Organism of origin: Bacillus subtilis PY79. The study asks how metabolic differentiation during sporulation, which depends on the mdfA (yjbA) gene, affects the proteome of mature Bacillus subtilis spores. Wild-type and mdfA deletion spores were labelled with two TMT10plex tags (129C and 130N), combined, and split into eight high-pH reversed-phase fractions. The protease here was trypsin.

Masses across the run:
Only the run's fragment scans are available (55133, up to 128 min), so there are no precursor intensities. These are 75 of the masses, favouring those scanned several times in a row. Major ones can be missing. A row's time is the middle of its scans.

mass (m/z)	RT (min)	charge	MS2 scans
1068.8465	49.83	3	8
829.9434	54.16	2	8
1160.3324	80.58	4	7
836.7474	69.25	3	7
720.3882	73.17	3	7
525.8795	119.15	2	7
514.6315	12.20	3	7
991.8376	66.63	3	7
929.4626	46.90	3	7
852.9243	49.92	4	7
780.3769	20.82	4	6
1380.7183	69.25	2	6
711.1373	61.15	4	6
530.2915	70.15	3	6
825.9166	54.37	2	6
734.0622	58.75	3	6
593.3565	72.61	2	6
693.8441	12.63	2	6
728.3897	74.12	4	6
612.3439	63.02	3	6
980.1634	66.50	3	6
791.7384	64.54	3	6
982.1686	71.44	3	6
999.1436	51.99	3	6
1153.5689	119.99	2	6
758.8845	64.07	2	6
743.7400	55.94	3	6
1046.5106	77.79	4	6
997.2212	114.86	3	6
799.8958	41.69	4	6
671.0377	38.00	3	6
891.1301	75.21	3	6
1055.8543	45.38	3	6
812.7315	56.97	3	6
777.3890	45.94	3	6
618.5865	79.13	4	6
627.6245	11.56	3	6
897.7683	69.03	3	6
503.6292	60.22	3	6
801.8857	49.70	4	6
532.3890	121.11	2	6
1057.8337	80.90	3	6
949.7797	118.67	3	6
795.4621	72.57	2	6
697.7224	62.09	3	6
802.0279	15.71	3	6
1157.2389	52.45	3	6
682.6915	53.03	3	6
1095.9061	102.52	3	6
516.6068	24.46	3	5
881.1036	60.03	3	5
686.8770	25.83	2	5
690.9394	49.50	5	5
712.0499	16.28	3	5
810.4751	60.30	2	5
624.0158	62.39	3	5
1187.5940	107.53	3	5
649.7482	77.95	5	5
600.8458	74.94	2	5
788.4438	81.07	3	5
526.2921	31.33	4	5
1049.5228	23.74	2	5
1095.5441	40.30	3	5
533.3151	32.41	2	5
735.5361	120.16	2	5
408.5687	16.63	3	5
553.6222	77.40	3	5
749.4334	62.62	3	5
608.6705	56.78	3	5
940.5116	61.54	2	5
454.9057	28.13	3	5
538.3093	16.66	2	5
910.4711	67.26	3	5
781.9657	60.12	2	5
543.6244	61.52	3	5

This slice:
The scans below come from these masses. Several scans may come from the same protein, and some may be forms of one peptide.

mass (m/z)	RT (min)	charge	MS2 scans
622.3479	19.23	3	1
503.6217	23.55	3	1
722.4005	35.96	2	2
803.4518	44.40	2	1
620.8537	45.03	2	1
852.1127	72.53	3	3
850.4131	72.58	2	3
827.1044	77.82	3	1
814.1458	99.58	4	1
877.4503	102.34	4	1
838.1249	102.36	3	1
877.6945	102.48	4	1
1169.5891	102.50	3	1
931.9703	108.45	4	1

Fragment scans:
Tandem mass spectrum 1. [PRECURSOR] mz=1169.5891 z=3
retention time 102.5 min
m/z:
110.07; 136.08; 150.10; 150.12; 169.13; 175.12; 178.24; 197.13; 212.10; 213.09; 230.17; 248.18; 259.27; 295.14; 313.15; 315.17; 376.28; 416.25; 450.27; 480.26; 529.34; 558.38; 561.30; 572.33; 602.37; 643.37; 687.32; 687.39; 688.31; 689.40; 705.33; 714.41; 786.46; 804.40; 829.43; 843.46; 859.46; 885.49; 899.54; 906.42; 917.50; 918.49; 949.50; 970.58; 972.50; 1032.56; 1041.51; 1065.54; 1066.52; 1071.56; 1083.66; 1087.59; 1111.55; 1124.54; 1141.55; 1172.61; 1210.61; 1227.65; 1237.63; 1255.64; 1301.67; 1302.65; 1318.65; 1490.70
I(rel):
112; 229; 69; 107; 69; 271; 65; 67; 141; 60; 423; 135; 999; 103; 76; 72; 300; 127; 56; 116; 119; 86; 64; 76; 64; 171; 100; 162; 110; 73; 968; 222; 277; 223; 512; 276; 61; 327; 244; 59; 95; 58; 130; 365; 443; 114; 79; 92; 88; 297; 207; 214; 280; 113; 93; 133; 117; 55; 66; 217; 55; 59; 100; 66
Best candidate: [TMT6plex]-DVQAADPDTLPNTYLQYYLFPDDM[Oxidation]VK[TMT6plex]
Reliability: 90%
Alternatives: nothing close
Source protein: Maltose-6'-phosphate glucosidase (glvA, P54716)
Labelled peaks: 136.08 is Y immonium | 230.17 is whole tag | 376.28 is y1 | 558.38 is y3-CH4SO | 572.33 is b3 | 643.37 is b4 | 714.41 is b5 | 829.43 is b6 | 885.49 is y6-CH4SO | 949.50 is y6 | 1032.56 is y7-CH4SO | 1041.51 is b8 | 1124.54 is b9-H2O | 1227.65 is a10 | 1237.63 is b10-H2O | 1255.64 is b10

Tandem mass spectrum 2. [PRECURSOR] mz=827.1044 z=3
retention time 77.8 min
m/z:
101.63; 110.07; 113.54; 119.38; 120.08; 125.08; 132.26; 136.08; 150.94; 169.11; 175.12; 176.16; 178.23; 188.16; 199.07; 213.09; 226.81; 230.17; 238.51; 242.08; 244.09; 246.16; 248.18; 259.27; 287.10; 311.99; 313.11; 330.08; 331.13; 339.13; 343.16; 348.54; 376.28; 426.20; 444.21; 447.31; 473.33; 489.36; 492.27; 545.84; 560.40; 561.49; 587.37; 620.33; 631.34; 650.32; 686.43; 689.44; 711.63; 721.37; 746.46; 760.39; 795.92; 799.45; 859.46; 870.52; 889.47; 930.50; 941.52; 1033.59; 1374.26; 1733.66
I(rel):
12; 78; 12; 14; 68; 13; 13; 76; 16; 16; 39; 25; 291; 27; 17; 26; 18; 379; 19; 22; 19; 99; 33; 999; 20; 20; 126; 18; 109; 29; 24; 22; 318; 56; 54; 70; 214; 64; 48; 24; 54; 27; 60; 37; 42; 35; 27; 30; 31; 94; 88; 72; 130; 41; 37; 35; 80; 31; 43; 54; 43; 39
Best candidate: [TMT6plex]-FDQTPALNQTC[Carbamidomethyl]DIGEIAK[TMT6plex]
Reliability: 99%
Alternatives: nothing close
Source protein: Ribonuclease J2 (rnjB, O31760)
Labelled peaks: 120.08 is F immonium | 230.17 is whole tag | 376.28 is y1 | 447.31 is y2 | 492.27 is b2 | 560.40 is y3 | 620.33 is b3 | 689.44 is y4 | 721.37 is b4 | 746.46 is y5 | 795.92 is y12^2 | 889.47 is b6 | 930.50 is y15^2

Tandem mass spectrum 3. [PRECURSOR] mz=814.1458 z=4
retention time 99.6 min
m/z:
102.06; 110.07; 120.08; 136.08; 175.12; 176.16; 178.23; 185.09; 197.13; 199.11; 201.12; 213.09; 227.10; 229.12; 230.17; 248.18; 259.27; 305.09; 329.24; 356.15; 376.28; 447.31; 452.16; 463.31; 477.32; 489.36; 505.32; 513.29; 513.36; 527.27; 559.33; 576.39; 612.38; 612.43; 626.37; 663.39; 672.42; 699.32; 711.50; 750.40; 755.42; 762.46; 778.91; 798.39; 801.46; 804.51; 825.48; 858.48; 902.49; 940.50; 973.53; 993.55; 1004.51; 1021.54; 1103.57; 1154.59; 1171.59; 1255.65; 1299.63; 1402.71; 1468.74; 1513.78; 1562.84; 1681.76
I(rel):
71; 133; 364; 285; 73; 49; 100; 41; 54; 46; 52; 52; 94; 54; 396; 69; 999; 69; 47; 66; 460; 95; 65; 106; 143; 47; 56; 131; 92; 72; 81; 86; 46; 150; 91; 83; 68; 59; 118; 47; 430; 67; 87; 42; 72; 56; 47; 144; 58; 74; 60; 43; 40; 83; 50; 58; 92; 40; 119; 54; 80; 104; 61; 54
Best candidate: [TMT6plex]-APDIEFAATTDPEEAFTDVDFVM[Oxidation]AHIR
Reliability: 90%
Alternatives: nothing close
Source protein: Maltose-6'-phosphate glucosidase (glvA, P54716)
Labelled peaks: 102.06 is E immonium | 110.07 is H immonium | 120.08 is F immonium | 175.12 is y1 | 230.17 is whole tag | 513.29 is b3 | 626.37 is b4 | 755.42 is b5 | 825.48 is y7-CH4SO | 902.49 is b6 | 940.50 is y8-CH4SO | 973.53 is b7 | 1004.51 is y8 | 1103.57 is y9 | 1154.59 is y10-CH4SO | 1255.65 is y11-CH4SO

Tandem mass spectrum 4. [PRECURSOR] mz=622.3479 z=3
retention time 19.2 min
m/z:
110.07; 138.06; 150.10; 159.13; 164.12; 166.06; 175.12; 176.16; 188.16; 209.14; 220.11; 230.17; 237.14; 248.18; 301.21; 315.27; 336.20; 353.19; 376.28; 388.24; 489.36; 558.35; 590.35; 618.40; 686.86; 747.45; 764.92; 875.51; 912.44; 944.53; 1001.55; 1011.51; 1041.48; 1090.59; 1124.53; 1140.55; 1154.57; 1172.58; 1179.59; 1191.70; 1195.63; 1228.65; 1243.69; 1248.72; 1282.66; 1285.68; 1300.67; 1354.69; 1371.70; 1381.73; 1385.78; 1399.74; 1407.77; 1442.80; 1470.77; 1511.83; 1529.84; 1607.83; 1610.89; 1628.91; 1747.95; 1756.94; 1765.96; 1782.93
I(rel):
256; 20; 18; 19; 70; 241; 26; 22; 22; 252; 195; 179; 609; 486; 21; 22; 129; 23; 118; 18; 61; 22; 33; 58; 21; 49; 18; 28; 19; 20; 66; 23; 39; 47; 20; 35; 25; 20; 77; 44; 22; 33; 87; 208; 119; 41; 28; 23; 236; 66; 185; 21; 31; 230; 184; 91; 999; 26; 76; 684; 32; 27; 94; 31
Best candidate: [TMT6plex]-VHVSGHGSQEELK[TMT6plex]
Reliability: 90%
Alternatives: nothing close
Source protein: Ribonuclease J2 (rnjB, O31760)
Labelled peaks: 110.07 is H immonium | 230.17 is whole tag | 376.28 is y1 | 489.36 is y2 | 618.40 is y3 | 747.45 is y4 | 875.51 is y5 | 944.53 is y6-H2O | 1001.55 is y7-H2O | 1195.63 is y9-H2O | 1282.66 is y10-H2O | 1300.67 is y10 | 1381.73 is y11-H2O | 1399.74 is y11

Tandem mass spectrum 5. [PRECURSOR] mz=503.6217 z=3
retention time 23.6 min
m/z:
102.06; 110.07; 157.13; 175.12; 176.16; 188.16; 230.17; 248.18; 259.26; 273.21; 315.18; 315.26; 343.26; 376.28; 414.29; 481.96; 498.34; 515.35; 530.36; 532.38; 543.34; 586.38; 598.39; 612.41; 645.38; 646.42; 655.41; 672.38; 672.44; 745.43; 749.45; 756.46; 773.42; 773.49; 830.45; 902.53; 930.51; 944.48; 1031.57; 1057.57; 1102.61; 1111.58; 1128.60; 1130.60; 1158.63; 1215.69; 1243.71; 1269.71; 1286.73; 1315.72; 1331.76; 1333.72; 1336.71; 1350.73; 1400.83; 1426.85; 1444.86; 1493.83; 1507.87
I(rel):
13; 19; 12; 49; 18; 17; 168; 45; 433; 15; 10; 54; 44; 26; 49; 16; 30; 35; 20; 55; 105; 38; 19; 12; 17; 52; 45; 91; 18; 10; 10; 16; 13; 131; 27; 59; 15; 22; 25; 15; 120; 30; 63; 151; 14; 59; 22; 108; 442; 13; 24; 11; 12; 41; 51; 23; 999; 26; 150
Best candidate: [TMT6plex]-IAEETGM[Oxidation]K[TMT6plex]R
Reliability: 90%
Alternatives: nothing close
Source protein: Ribonuclease J2 (rnjB, O31760)
Labelled peaks: 102.06 is E immonium | 175.12 is y1 | 230.17 is whole tag | 315.26 is a1 | 343.26 is b1 | 414.29 is b2 | 532.38 is y2 | 543.34 is b3 | 672.38 is b4 | 672.44 is y4-CH4SO | 745.43 is a5 | 773.42 is b5 | 773.49 is y5-CH4SO | 830.45 is b6 | 902.53 is y6-CH4SO | 1031.57 is y7-CH4SO | 1102.61 is y8-CH4SO

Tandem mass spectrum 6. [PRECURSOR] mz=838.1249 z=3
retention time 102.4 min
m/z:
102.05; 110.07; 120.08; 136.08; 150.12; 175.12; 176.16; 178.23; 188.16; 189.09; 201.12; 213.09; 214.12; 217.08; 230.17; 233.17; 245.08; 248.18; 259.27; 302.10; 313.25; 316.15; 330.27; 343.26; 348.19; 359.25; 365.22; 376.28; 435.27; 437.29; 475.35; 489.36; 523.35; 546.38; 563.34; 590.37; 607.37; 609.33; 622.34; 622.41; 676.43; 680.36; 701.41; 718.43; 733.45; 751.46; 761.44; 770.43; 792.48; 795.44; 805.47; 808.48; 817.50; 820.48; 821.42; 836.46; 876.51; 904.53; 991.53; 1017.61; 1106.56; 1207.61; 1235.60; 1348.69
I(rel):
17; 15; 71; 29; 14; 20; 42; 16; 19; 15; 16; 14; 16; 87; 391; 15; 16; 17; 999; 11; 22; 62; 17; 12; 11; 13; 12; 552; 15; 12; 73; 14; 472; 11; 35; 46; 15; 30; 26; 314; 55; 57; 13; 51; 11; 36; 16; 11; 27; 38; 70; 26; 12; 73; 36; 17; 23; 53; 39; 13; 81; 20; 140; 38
Best candidate: [TMT6plex]-LGYIEADDELFISVQDVK[TMT6plex]
Reliability: 99%
Alternatives: nothing close
Source protein: Ribonuclease J2 (rnjB, O31760)
Labelled peaks: 102.05 is E immonium | 120.08 is F immonium | 136.08 is Y immonium | 230.17 is whole tag | 302.10 is internal-ADD | 343.26 is b1 | 348.19 is internal-FIS | 359.25 is y1-NH3 | 376.28 is y1 | 475.35 is y2 | 563.34 is b3 | 590.37 is y3 | 676.43 is b4 | 701.41 is y4-NH3 | 718.43 is y4 | 805.47 is b5 | 817.50 is y5 | 876.51 is b6 | 904.53 is y6 | 991.53 is b7 | 1017.61 is y7 | 1106.56 is b8 | 1207.61 is a9 | 1235.60 is b9 | 1348.69 is b10

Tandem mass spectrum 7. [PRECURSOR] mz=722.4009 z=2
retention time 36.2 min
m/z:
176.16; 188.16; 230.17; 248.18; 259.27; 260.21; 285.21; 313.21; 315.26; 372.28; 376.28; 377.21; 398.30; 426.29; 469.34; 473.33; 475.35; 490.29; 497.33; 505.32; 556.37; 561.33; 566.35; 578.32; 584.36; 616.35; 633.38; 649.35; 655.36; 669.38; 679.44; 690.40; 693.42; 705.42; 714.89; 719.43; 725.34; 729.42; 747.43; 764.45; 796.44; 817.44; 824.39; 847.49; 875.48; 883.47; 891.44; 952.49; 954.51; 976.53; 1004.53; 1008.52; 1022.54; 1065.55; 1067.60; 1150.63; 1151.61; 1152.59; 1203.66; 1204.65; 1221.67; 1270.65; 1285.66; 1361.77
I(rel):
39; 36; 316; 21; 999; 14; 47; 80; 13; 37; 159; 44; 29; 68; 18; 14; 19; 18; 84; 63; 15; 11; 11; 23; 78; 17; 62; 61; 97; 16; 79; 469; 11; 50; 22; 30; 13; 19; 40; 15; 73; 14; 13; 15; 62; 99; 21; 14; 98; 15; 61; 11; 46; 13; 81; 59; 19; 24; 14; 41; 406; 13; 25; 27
Best candidate: [TMT6plex]-M[Oxidation]LASYQEK[TMT6plex]
Reliability: 99%
Alternatives: nothing close
Source protein: Chaperone protein HtpG (htpG, P46208)
Labelled peaks: 230.17 is whole tag | 376.28 is y1 | 377.21 is b1 | 426.29 is b2-CH4SO | 490.29 is b2 | 497.33 is b3-CH4SO | 505.32 is y2 | 561.33 is b3 | 584.36 is b4-CH4SO | 616.35 is y3-NH3 | 633.38 is y3 | 690.40 is precursor-CH4SO^2 | 747.43 is b5-CH4SO | 796.44 is y4 | 875.48 is b6-CH4SO | 883.47 is y5 | 954.51 is y6 | 1004.53 is b7-CH4SO | 1067.60 is y7

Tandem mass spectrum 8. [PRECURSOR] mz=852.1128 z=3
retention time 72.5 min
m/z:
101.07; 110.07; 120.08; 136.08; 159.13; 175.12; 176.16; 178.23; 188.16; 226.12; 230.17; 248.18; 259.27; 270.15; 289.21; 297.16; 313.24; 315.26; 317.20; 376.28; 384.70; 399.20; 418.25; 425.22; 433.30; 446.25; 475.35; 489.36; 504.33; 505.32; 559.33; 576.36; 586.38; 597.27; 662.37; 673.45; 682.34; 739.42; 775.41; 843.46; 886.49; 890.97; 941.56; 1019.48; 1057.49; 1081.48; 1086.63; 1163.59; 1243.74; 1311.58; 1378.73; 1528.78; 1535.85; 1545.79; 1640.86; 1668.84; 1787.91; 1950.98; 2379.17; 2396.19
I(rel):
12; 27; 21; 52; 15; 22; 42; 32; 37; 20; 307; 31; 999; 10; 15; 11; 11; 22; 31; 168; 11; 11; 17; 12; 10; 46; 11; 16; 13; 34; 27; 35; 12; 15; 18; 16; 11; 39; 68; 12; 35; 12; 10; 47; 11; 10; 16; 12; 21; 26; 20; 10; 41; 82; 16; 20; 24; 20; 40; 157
Best candidate: [TMT6plex]-SELTDEDYEK[TMT6plex]FYAEK[TMT6plex]
Reliability: 99%
Alternatives: nothing close
Source protein: Chaperone protein HtpG (htpG, P46208)
Labelled peaks: 120.08 is F immonium | 136.08 is Y immonium | 230.17 is whole tag | 289.21 is a1 | 317.20 is b1 | 376.28 is y1 | 418.25 is a2 | 446.25 is b2 | 505.32 is y2 | 559.33 is b3 | 576.36 is y3 | 739.42 is y4 | 775.41 is b5 | 886.49 is y5 | 1019.48 is b7 | 1243.74 is y6 | 1311.58 is b9 | 1535.85 is y8 | 1640.86 is a10 | 1668.84 is b10

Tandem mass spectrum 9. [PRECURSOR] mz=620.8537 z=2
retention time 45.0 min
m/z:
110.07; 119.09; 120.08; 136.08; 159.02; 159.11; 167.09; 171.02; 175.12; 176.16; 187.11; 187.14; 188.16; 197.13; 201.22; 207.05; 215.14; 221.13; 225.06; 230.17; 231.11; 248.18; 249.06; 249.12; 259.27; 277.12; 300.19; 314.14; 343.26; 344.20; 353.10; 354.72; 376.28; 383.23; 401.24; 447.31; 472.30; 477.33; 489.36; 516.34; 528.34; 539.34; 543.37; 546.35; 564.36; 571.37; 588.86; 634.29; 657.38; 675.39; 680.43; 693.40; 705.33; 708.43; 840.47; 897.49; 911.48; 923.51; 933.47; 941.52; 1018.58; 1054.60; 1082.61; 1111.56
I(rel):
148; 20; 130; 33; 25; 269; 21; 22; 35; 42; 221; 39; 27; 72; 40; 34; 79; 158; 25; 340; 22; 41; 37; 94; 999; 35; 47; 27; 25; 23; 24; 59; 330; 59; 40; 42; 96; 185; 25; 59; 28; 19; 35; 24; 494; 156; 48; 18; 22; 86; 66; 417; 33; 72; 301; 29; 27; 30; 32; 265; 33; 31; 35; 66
Best candidate: SVITFESTK[TMT6plex]
Reliability: 99%
Alternatives: nothing close
Source protein: Ribonuclease J2 (rnjB, O31760)
Labelled peaks: 120.08 is F immonium | 159.11 is a2 | 187.11 is b2 | 187.14 is internal-IT-CO | 197.13 is internal-IT-H2O | 215.14 is internal-IT | 221.13 is internal-TF-CO | 230.17 is whole tag | 231.11 is internal-TF-H2O | 249.12 is internal-TF | 277.12 is internal-FE | 300.19 is b3 | 376.28 is y1 | 383.23 is b4-H2O | 401.24 is b4 | 477.33 is y2 | 546.35 is y3-H2O | 564.36 is y3 | 675.39 is y4-H2O | 693.40 is y4 | 840.47 is y5 | 923.51 is y6-H2O | 941.52 is y6 | 1054.60 is y7

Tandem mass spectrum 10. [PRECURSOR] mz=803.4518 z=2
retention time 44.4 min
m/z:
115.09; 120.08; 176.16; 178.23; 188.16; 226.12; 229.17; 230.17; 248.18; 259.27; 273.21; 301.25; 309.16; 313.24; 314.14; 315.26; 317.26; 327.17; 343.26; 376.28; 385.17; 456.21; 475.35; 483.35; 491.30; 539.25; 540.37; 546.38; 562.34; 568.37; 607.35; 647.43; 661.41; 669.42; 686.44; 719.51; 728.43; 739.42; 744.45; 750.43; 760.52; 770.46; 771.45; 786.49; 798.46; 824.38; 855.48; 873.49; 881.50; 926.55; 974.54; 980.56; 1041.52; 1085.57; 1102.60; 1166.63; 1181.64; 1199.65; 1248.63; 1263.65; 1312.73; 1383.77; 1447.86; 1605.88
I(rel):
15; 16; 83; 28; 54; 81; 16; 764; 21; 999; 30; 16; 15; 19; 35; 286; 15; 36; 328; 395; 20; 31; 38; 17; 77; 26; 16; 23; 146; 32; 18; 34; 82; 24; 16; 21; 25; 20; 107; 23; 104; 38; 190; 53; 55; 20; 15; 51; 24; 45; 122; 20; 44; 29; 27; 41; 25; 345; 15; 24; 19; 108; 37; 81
Best candidate: [TMT6plex]-LPQTEM[Oxidation]VADK[TMT6plex]
Reliability: 99%
Alternatives: nothing close
Source protein: Chaperone protein HtpG (htpG, P46208)
Labelled peaks: 230.17 is whole tag | 309.16 is internal-PQT-H2O | 315.26 is a1 | 327.17 is internal-PQT | 343.26 is b1 | 376.28 is y1 | 456.21 is internal-PQTE | 491.30 is y2 | 540.37 is a3 | 562.34 is y3 | 568.37 is b3 | 661.41 is y4 | 669.42 is b4 | 744.45 is y5-CH4SO | 770.46 is a5 | 771.45 is precursor-CH4SO^2 | 798.46 is b5 | 873.49 is y6-CH4SO | 881.50 is b6-CH4SO | 974.54 is y7-CH4SO | 980.56 is b7-CH4SO | 1102.60 is y8-CH4SO | 1166.63 is b9-CH4SO | 1199.65 is y9-CH4SO | 1263.65 is y9

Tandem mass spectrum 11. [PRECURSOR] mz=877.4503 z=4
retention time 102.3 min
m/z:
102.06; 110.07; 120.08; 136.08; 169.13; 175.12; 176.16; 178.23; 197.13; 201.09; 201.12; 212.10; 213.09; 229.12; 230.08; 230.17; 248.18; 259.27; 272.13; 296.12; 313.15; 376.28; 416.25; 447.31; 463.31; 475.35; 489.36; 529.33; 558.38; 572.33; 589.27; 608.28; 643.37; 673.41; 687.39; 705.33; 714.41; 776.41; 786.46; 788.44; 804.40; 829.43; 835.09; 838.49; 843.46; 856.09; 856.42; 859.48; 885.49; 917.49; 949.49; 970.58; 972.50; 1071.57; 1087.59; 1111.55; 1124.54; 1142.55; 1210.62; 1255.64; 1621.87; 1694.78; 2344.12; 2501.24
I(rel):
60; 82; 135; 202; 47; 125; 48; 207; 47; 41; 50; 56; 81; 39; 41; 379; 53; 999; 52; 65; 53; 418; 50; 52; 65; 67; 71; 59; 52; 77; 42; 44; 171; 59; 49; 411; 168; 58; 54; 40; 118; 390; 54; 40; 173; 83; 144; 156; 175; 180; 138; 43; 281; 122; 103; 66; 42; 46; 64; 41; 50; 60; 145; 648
Same neutral mass as scan 1, in a different charge state and at about the same time. Shared peaks include scan 1's b3, b6, b10, y1 and y6.
Best candidate: [TMT6plex]-DVQAADPDTLPNTYLQYYLFPDDM[Oxidation]VK[TMT6plex]
Reliability: 90%
Alternatives: nothing close
Source protein: Maltose-6'-phosphate glucosidase (glvA, P54716)
Labelled peaks: 120.08 is F immonium | 136.08 is Y immonium | 230.17 is whole tag | 313.15 is internal-PNT | 376.28 is y1 | 475.35 is y2 | 558.38 is y3-CH4SO | 572.33 is b3 | 673.41 is y4-CH4SO | 788.44 is y5-CH4SO | 829.43 is b6 | 885.49 is y6-CH4SO | 949.49 is y6 | 1124.54 is b9-H2O | 1142.55 is b9 | 1255.64 is b10

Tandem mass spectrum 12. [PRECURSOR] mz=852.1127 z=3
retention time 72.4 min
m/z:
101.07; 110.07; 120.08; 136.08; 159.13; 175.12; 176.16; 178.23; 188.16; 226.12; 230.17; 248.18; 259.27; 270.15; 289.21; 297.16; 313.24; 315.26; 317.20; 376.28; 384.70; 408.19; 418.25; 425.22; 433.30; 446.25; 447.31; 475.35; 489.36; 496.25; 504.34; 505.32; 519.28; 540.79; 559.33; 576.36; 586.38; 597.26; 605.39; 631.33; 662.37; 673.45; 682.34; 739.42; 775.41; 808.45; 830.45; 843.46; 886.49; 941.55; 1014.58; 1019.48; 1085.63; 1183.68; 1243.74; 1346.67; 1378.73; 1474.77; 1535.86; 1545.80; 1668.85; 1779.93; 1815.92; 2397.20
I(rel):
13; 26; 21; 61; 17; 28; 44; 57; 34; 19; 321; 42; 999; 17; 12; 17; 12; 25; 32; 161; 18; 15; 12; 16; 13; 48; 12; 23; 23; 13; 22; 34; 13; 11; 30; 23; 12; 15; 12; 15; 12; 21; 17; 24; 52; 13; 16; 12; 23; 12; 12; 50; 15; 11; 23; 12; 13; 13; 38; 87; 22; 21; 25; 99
The same precursor as scan 8 and at about the same time. Recurring here: that scan's b7, b10, y1, y2, y3, y4, y5 and y8.
Best candidate: [TMT6plex]-SELTDEDYEK[TMT6plex]FYAEK[TMT6plex]
Reliability: 99%
Alternatives: nothing close
Source protein: Chaperone protein HtpG (htpG, P46208)
Labelled peaks: 120.08 is F immonium | 136.08 is Y immonium | 230.17 is whole tag | 289.21 is a1 | 317.20 is b1 | 376.28 is y1 | 418.25 is a2 | 446.25 is b2 | 505.32 is y2 | 559.33 is b3 | 576.36 is y3 | 739.42 is y4 | 775.41 is b5 | 886.49 is y5 | 1019.48 is b7 | 1535.86 is y8 | 1668.85 is b10 | 1779.93 is y10 | 1815.92 is b11

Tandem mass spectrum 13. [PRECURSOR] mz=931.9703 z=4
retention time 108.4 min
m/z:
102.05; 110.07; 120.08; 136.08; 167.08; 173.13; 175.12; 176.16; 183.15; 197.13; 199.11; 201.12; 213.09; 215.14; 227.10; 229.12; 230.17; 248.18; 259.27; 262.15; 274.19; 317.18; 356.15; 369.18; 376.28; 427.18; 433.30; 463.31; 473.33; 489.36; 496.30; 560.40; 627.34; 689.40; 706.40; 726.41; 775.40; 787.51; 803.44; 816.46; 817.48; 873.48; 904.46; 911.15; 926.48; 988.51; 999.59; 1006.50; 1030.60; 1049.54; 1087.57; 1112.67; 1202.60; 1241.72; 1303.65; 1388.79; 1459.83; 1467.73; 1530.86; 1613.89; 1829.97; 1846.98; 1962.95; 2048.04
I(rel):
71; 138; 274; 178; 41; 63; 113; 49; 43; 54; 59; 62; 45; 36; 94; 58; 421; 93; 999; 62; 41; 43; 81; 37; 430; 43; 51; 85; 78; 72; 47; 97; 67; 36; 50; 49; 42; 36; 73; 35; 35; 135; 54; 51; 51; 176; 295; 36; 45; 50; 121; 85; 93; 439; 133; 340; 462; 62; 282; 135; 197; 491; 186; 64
Best candidate: [TMT6plex]-EK[TMT6plex]APDIEFAATTDPEEAFTDVDFVMAHIR picked at isotope +1
Reliability: 99%
Alternatives: nothing close
Source protein: Maltose-6'-phosphate glucosidase (glvA, P54716)
Labelled peaks: 102.05 is E immonium | 110.07 is H immonium | 120.08 is F immonium | 175.12 is y1 | 199.11 is internal-PE-CO | 201.12 is internal-DI-CO | 213.09 is internal-PD | 227.10 is internal-PE | 229.12 is internal-DI | 230.17 is whole tag | 356.15 is internal-PEE | 427.18 is internal-PEEA | 496.30 is y4 | 627.34 is y5 | 726.41 is y6 | 787.51 is b3 | 816.46 is b11^2 | 873.48 is y7 | 988.51 is y8 | 999.59 is b5 | 1087.57 is y9 | 1112.67 is b6 | 1202.60 is y10 | 1241.72 is b7 | 1303.65 is y11 | 1388.79 is b8 | 1459.83 is b9 | 1530.86 is b10 | 1613.89 is b11-H2O | 1829.97 is b13-H2O

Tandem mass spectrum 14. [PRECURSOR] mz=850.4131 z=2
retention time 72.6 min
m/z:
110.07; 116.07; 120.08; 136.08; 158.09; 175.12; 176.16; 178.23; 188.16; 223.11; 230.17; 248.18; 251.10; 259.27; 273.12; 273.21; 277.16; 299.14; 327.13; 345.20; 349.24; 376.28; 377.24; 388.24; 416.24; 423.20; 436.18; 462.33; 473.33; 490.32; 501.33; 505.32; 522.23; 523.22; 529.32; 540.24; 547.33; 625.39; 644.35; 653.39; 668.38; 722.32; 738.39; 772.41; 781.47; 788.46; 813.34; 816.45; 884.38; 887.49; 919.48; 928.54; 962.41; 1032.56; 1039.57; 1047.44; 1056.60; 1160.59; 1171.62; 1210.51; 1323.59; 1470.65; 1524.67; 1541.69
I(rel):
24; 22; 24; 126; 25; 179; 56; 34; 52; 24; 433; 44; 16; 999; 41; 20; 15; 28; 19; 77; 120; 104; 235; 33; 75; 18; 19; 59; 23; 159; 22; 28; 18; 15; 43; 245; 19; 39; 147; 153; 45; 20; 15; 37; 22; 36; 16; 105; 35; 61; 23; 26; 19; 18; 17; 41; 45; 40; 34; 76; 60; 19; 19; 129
Best candidate: [TMT6plex]-FIYYATGDSYDR
Reliability: 99%
Alternatives: nothing close
Source protein: Chaperone protein HtpG (htpG, P46208)
Labelled peaks: 120.08 is F immonium | 136.08 is Y immonium | 158.09 is y1-NH3 | 175.12 is y1 | 230.17 is whole tag | 273.12 is y2-NH3 | 349.24 is a1 | 377.24 is b1 | 436.18 is y3-NH3 | 462.33 is a2 | 490.32 is b2 | 522.23 is y4-H2O | 523.22 is y4-NH3 | 540.24 is y4 | 625.39 is a3 | 653.39 is b3 | 788.46 is a4 | 813.34 is y7 | 816.45 is b4 | 884.38 is y8 | 887.49 is b5 | 1047.44 is y9 | 1160.59 is b8 | 1210.51 is y10 | 1323.59 is y11

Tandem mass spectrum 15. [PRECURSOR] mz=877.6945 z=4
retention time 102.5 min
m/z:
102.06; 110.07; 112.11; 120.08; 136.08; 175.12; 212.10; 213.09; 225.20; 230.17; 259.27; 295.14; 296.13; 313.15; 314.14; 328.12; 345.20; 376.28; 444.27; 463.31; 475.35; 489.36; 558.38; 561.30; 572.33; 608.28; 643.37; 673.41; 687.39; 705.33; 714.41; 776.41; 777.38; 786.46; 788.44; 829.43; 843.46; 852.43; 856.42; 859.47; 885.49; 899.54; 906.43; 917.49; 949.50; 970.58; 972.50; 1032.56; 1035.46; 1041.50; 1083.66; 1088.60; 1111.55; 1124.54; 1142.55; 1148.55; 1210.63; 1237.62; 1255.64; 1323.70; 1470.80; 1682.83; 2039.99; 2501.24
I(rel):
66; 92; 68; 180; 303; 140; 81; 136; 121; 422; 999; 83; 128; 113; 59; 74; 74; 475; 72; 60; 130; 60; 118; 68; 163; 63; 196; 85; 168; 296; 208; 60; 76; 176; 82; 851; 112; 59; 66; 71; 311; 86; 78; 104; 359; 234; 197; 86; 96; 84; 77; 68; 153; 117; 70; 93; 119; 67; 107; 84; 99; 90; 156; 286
Best candidate: [TMT6plex]-DVQAADPDTLPNTYLQYYLFPDDM[Oxidation]VK[TMT6plex] picked at isotope +1
Reliability: 95%
Alternatives: nothing close
Source protein: Maltose-6'-phosphate glucosidase (glvA, P54716)
Labelled peaks: 120.08 is F immonium | 136.08 is Y immonium | 230.17 is whole tag | 295.14 is internal-PNT-H2O | 296.13 is internal-PDT-H2O | 313.15 is internal-PNT | 314.14 is internal-PDT | 328.12 is internal-DPD | 345.20 is b1 | 376.28 is y1 | 444.27 is b2 | 475.35 is y2 | 558.38 is y3-CH4SO | 572.33 is b3 | 643.37 is b4 | 673.41 is y4-CH4SO | 714.41 is b5 | 788.44 is y5-CH4SO | 829.43 is b6 | 852.43 is y5 | 885.49 is y6-CH4SO | 949.50 is y6 | 1032.56 is y7-CH4SO | 1041.50 is b8 | 1124.54 is b9-H2O | 1142.55 is b9 | 1237.62 is b10-H2O | 1255.64 is b10

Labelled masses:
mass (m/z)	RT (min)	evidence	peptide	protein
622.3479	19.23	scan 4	[TMT6plex]-VHVSGHGSQEELK[TMT6plex]	rnjB
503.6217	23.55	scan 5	[TMT6plex]-IAEETGM[Oxidation]K[TMT6plex]R	rnjB
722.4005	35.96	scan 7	[TMT6plex]-M[Oxidation]LASYQEK[TMT6plex]	htpG
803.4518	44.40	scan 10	[TMT6plex]-LPQTEM[Oxidation]VADK[TMT6plex]	htpG
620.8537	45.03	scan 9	SVITFESTK[TMT6plex]	rnjB
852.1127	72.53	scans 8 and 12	[TMT6plex]-SELTDEDYEK[TMT6plex]FYAEK[TMT6plex]	htpG
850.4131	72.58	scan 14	[TMT6plex]-FIYYATGDSYDR	htpG
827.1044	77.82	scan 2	[TMT6plex]-FDQTPALNQTC[Carbamidomethyl]DIGEIAK[TMT6plex]	rnjB
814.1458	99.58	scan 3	[TMT6plex]-APDIEFAATTDPEEAFTDVDFVM[Oxidation]AHIR	glvA
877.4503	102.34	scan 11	[TMT6plex]-DVQAADPDTLPNTYLQYYLFPDDM[Oxidation]VK[TMT6plex]	glvA
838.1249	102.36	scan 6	[TMT6plex]-LGYIEADDELFISVQDVK[TMT6plex]	rnjB
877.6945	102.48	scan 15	[TMT6plex]-DVQAADPDTLPNTYLQYYLFPDDM[Oxidation]VK[TMT6plex] picked at isotope +1	glvA
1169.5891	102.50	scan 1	[TMT6plex]-DVQAADPDTLPNTYLQYYLFPDDM[Oxidation]VK[TMT6plex]	glvA
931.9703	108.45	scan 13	[TMT6plex]-EK[TMT6plex]APDIEFAATTDPEEAFTDVDFVMAHIR picked at isotope +1	glvA

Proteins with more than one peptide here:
- Scans 1, 3, 11, 13 and 15: 3 peptides of Maltose-6'-phosphate glucosidase (glvA, P54716). These scans cover residues 60-88 and 252-277 of its 449 residues.
- Scans 2, 4, 5, 6 and 9: 5 peptides of Ribonuclease J2 (rnjB, O31760). These scans cover residues 126-134, 167-184, 270-287, 363-375 and 402-410 of its 555 residues.
- Scans 7, 8, 10, 12 and 14: 4 peptides of Chaperone protein HtpG (htpG, P46208). These scans cover residues 244-258, 432-443, 447-456 and 474-481 of its 626 residues.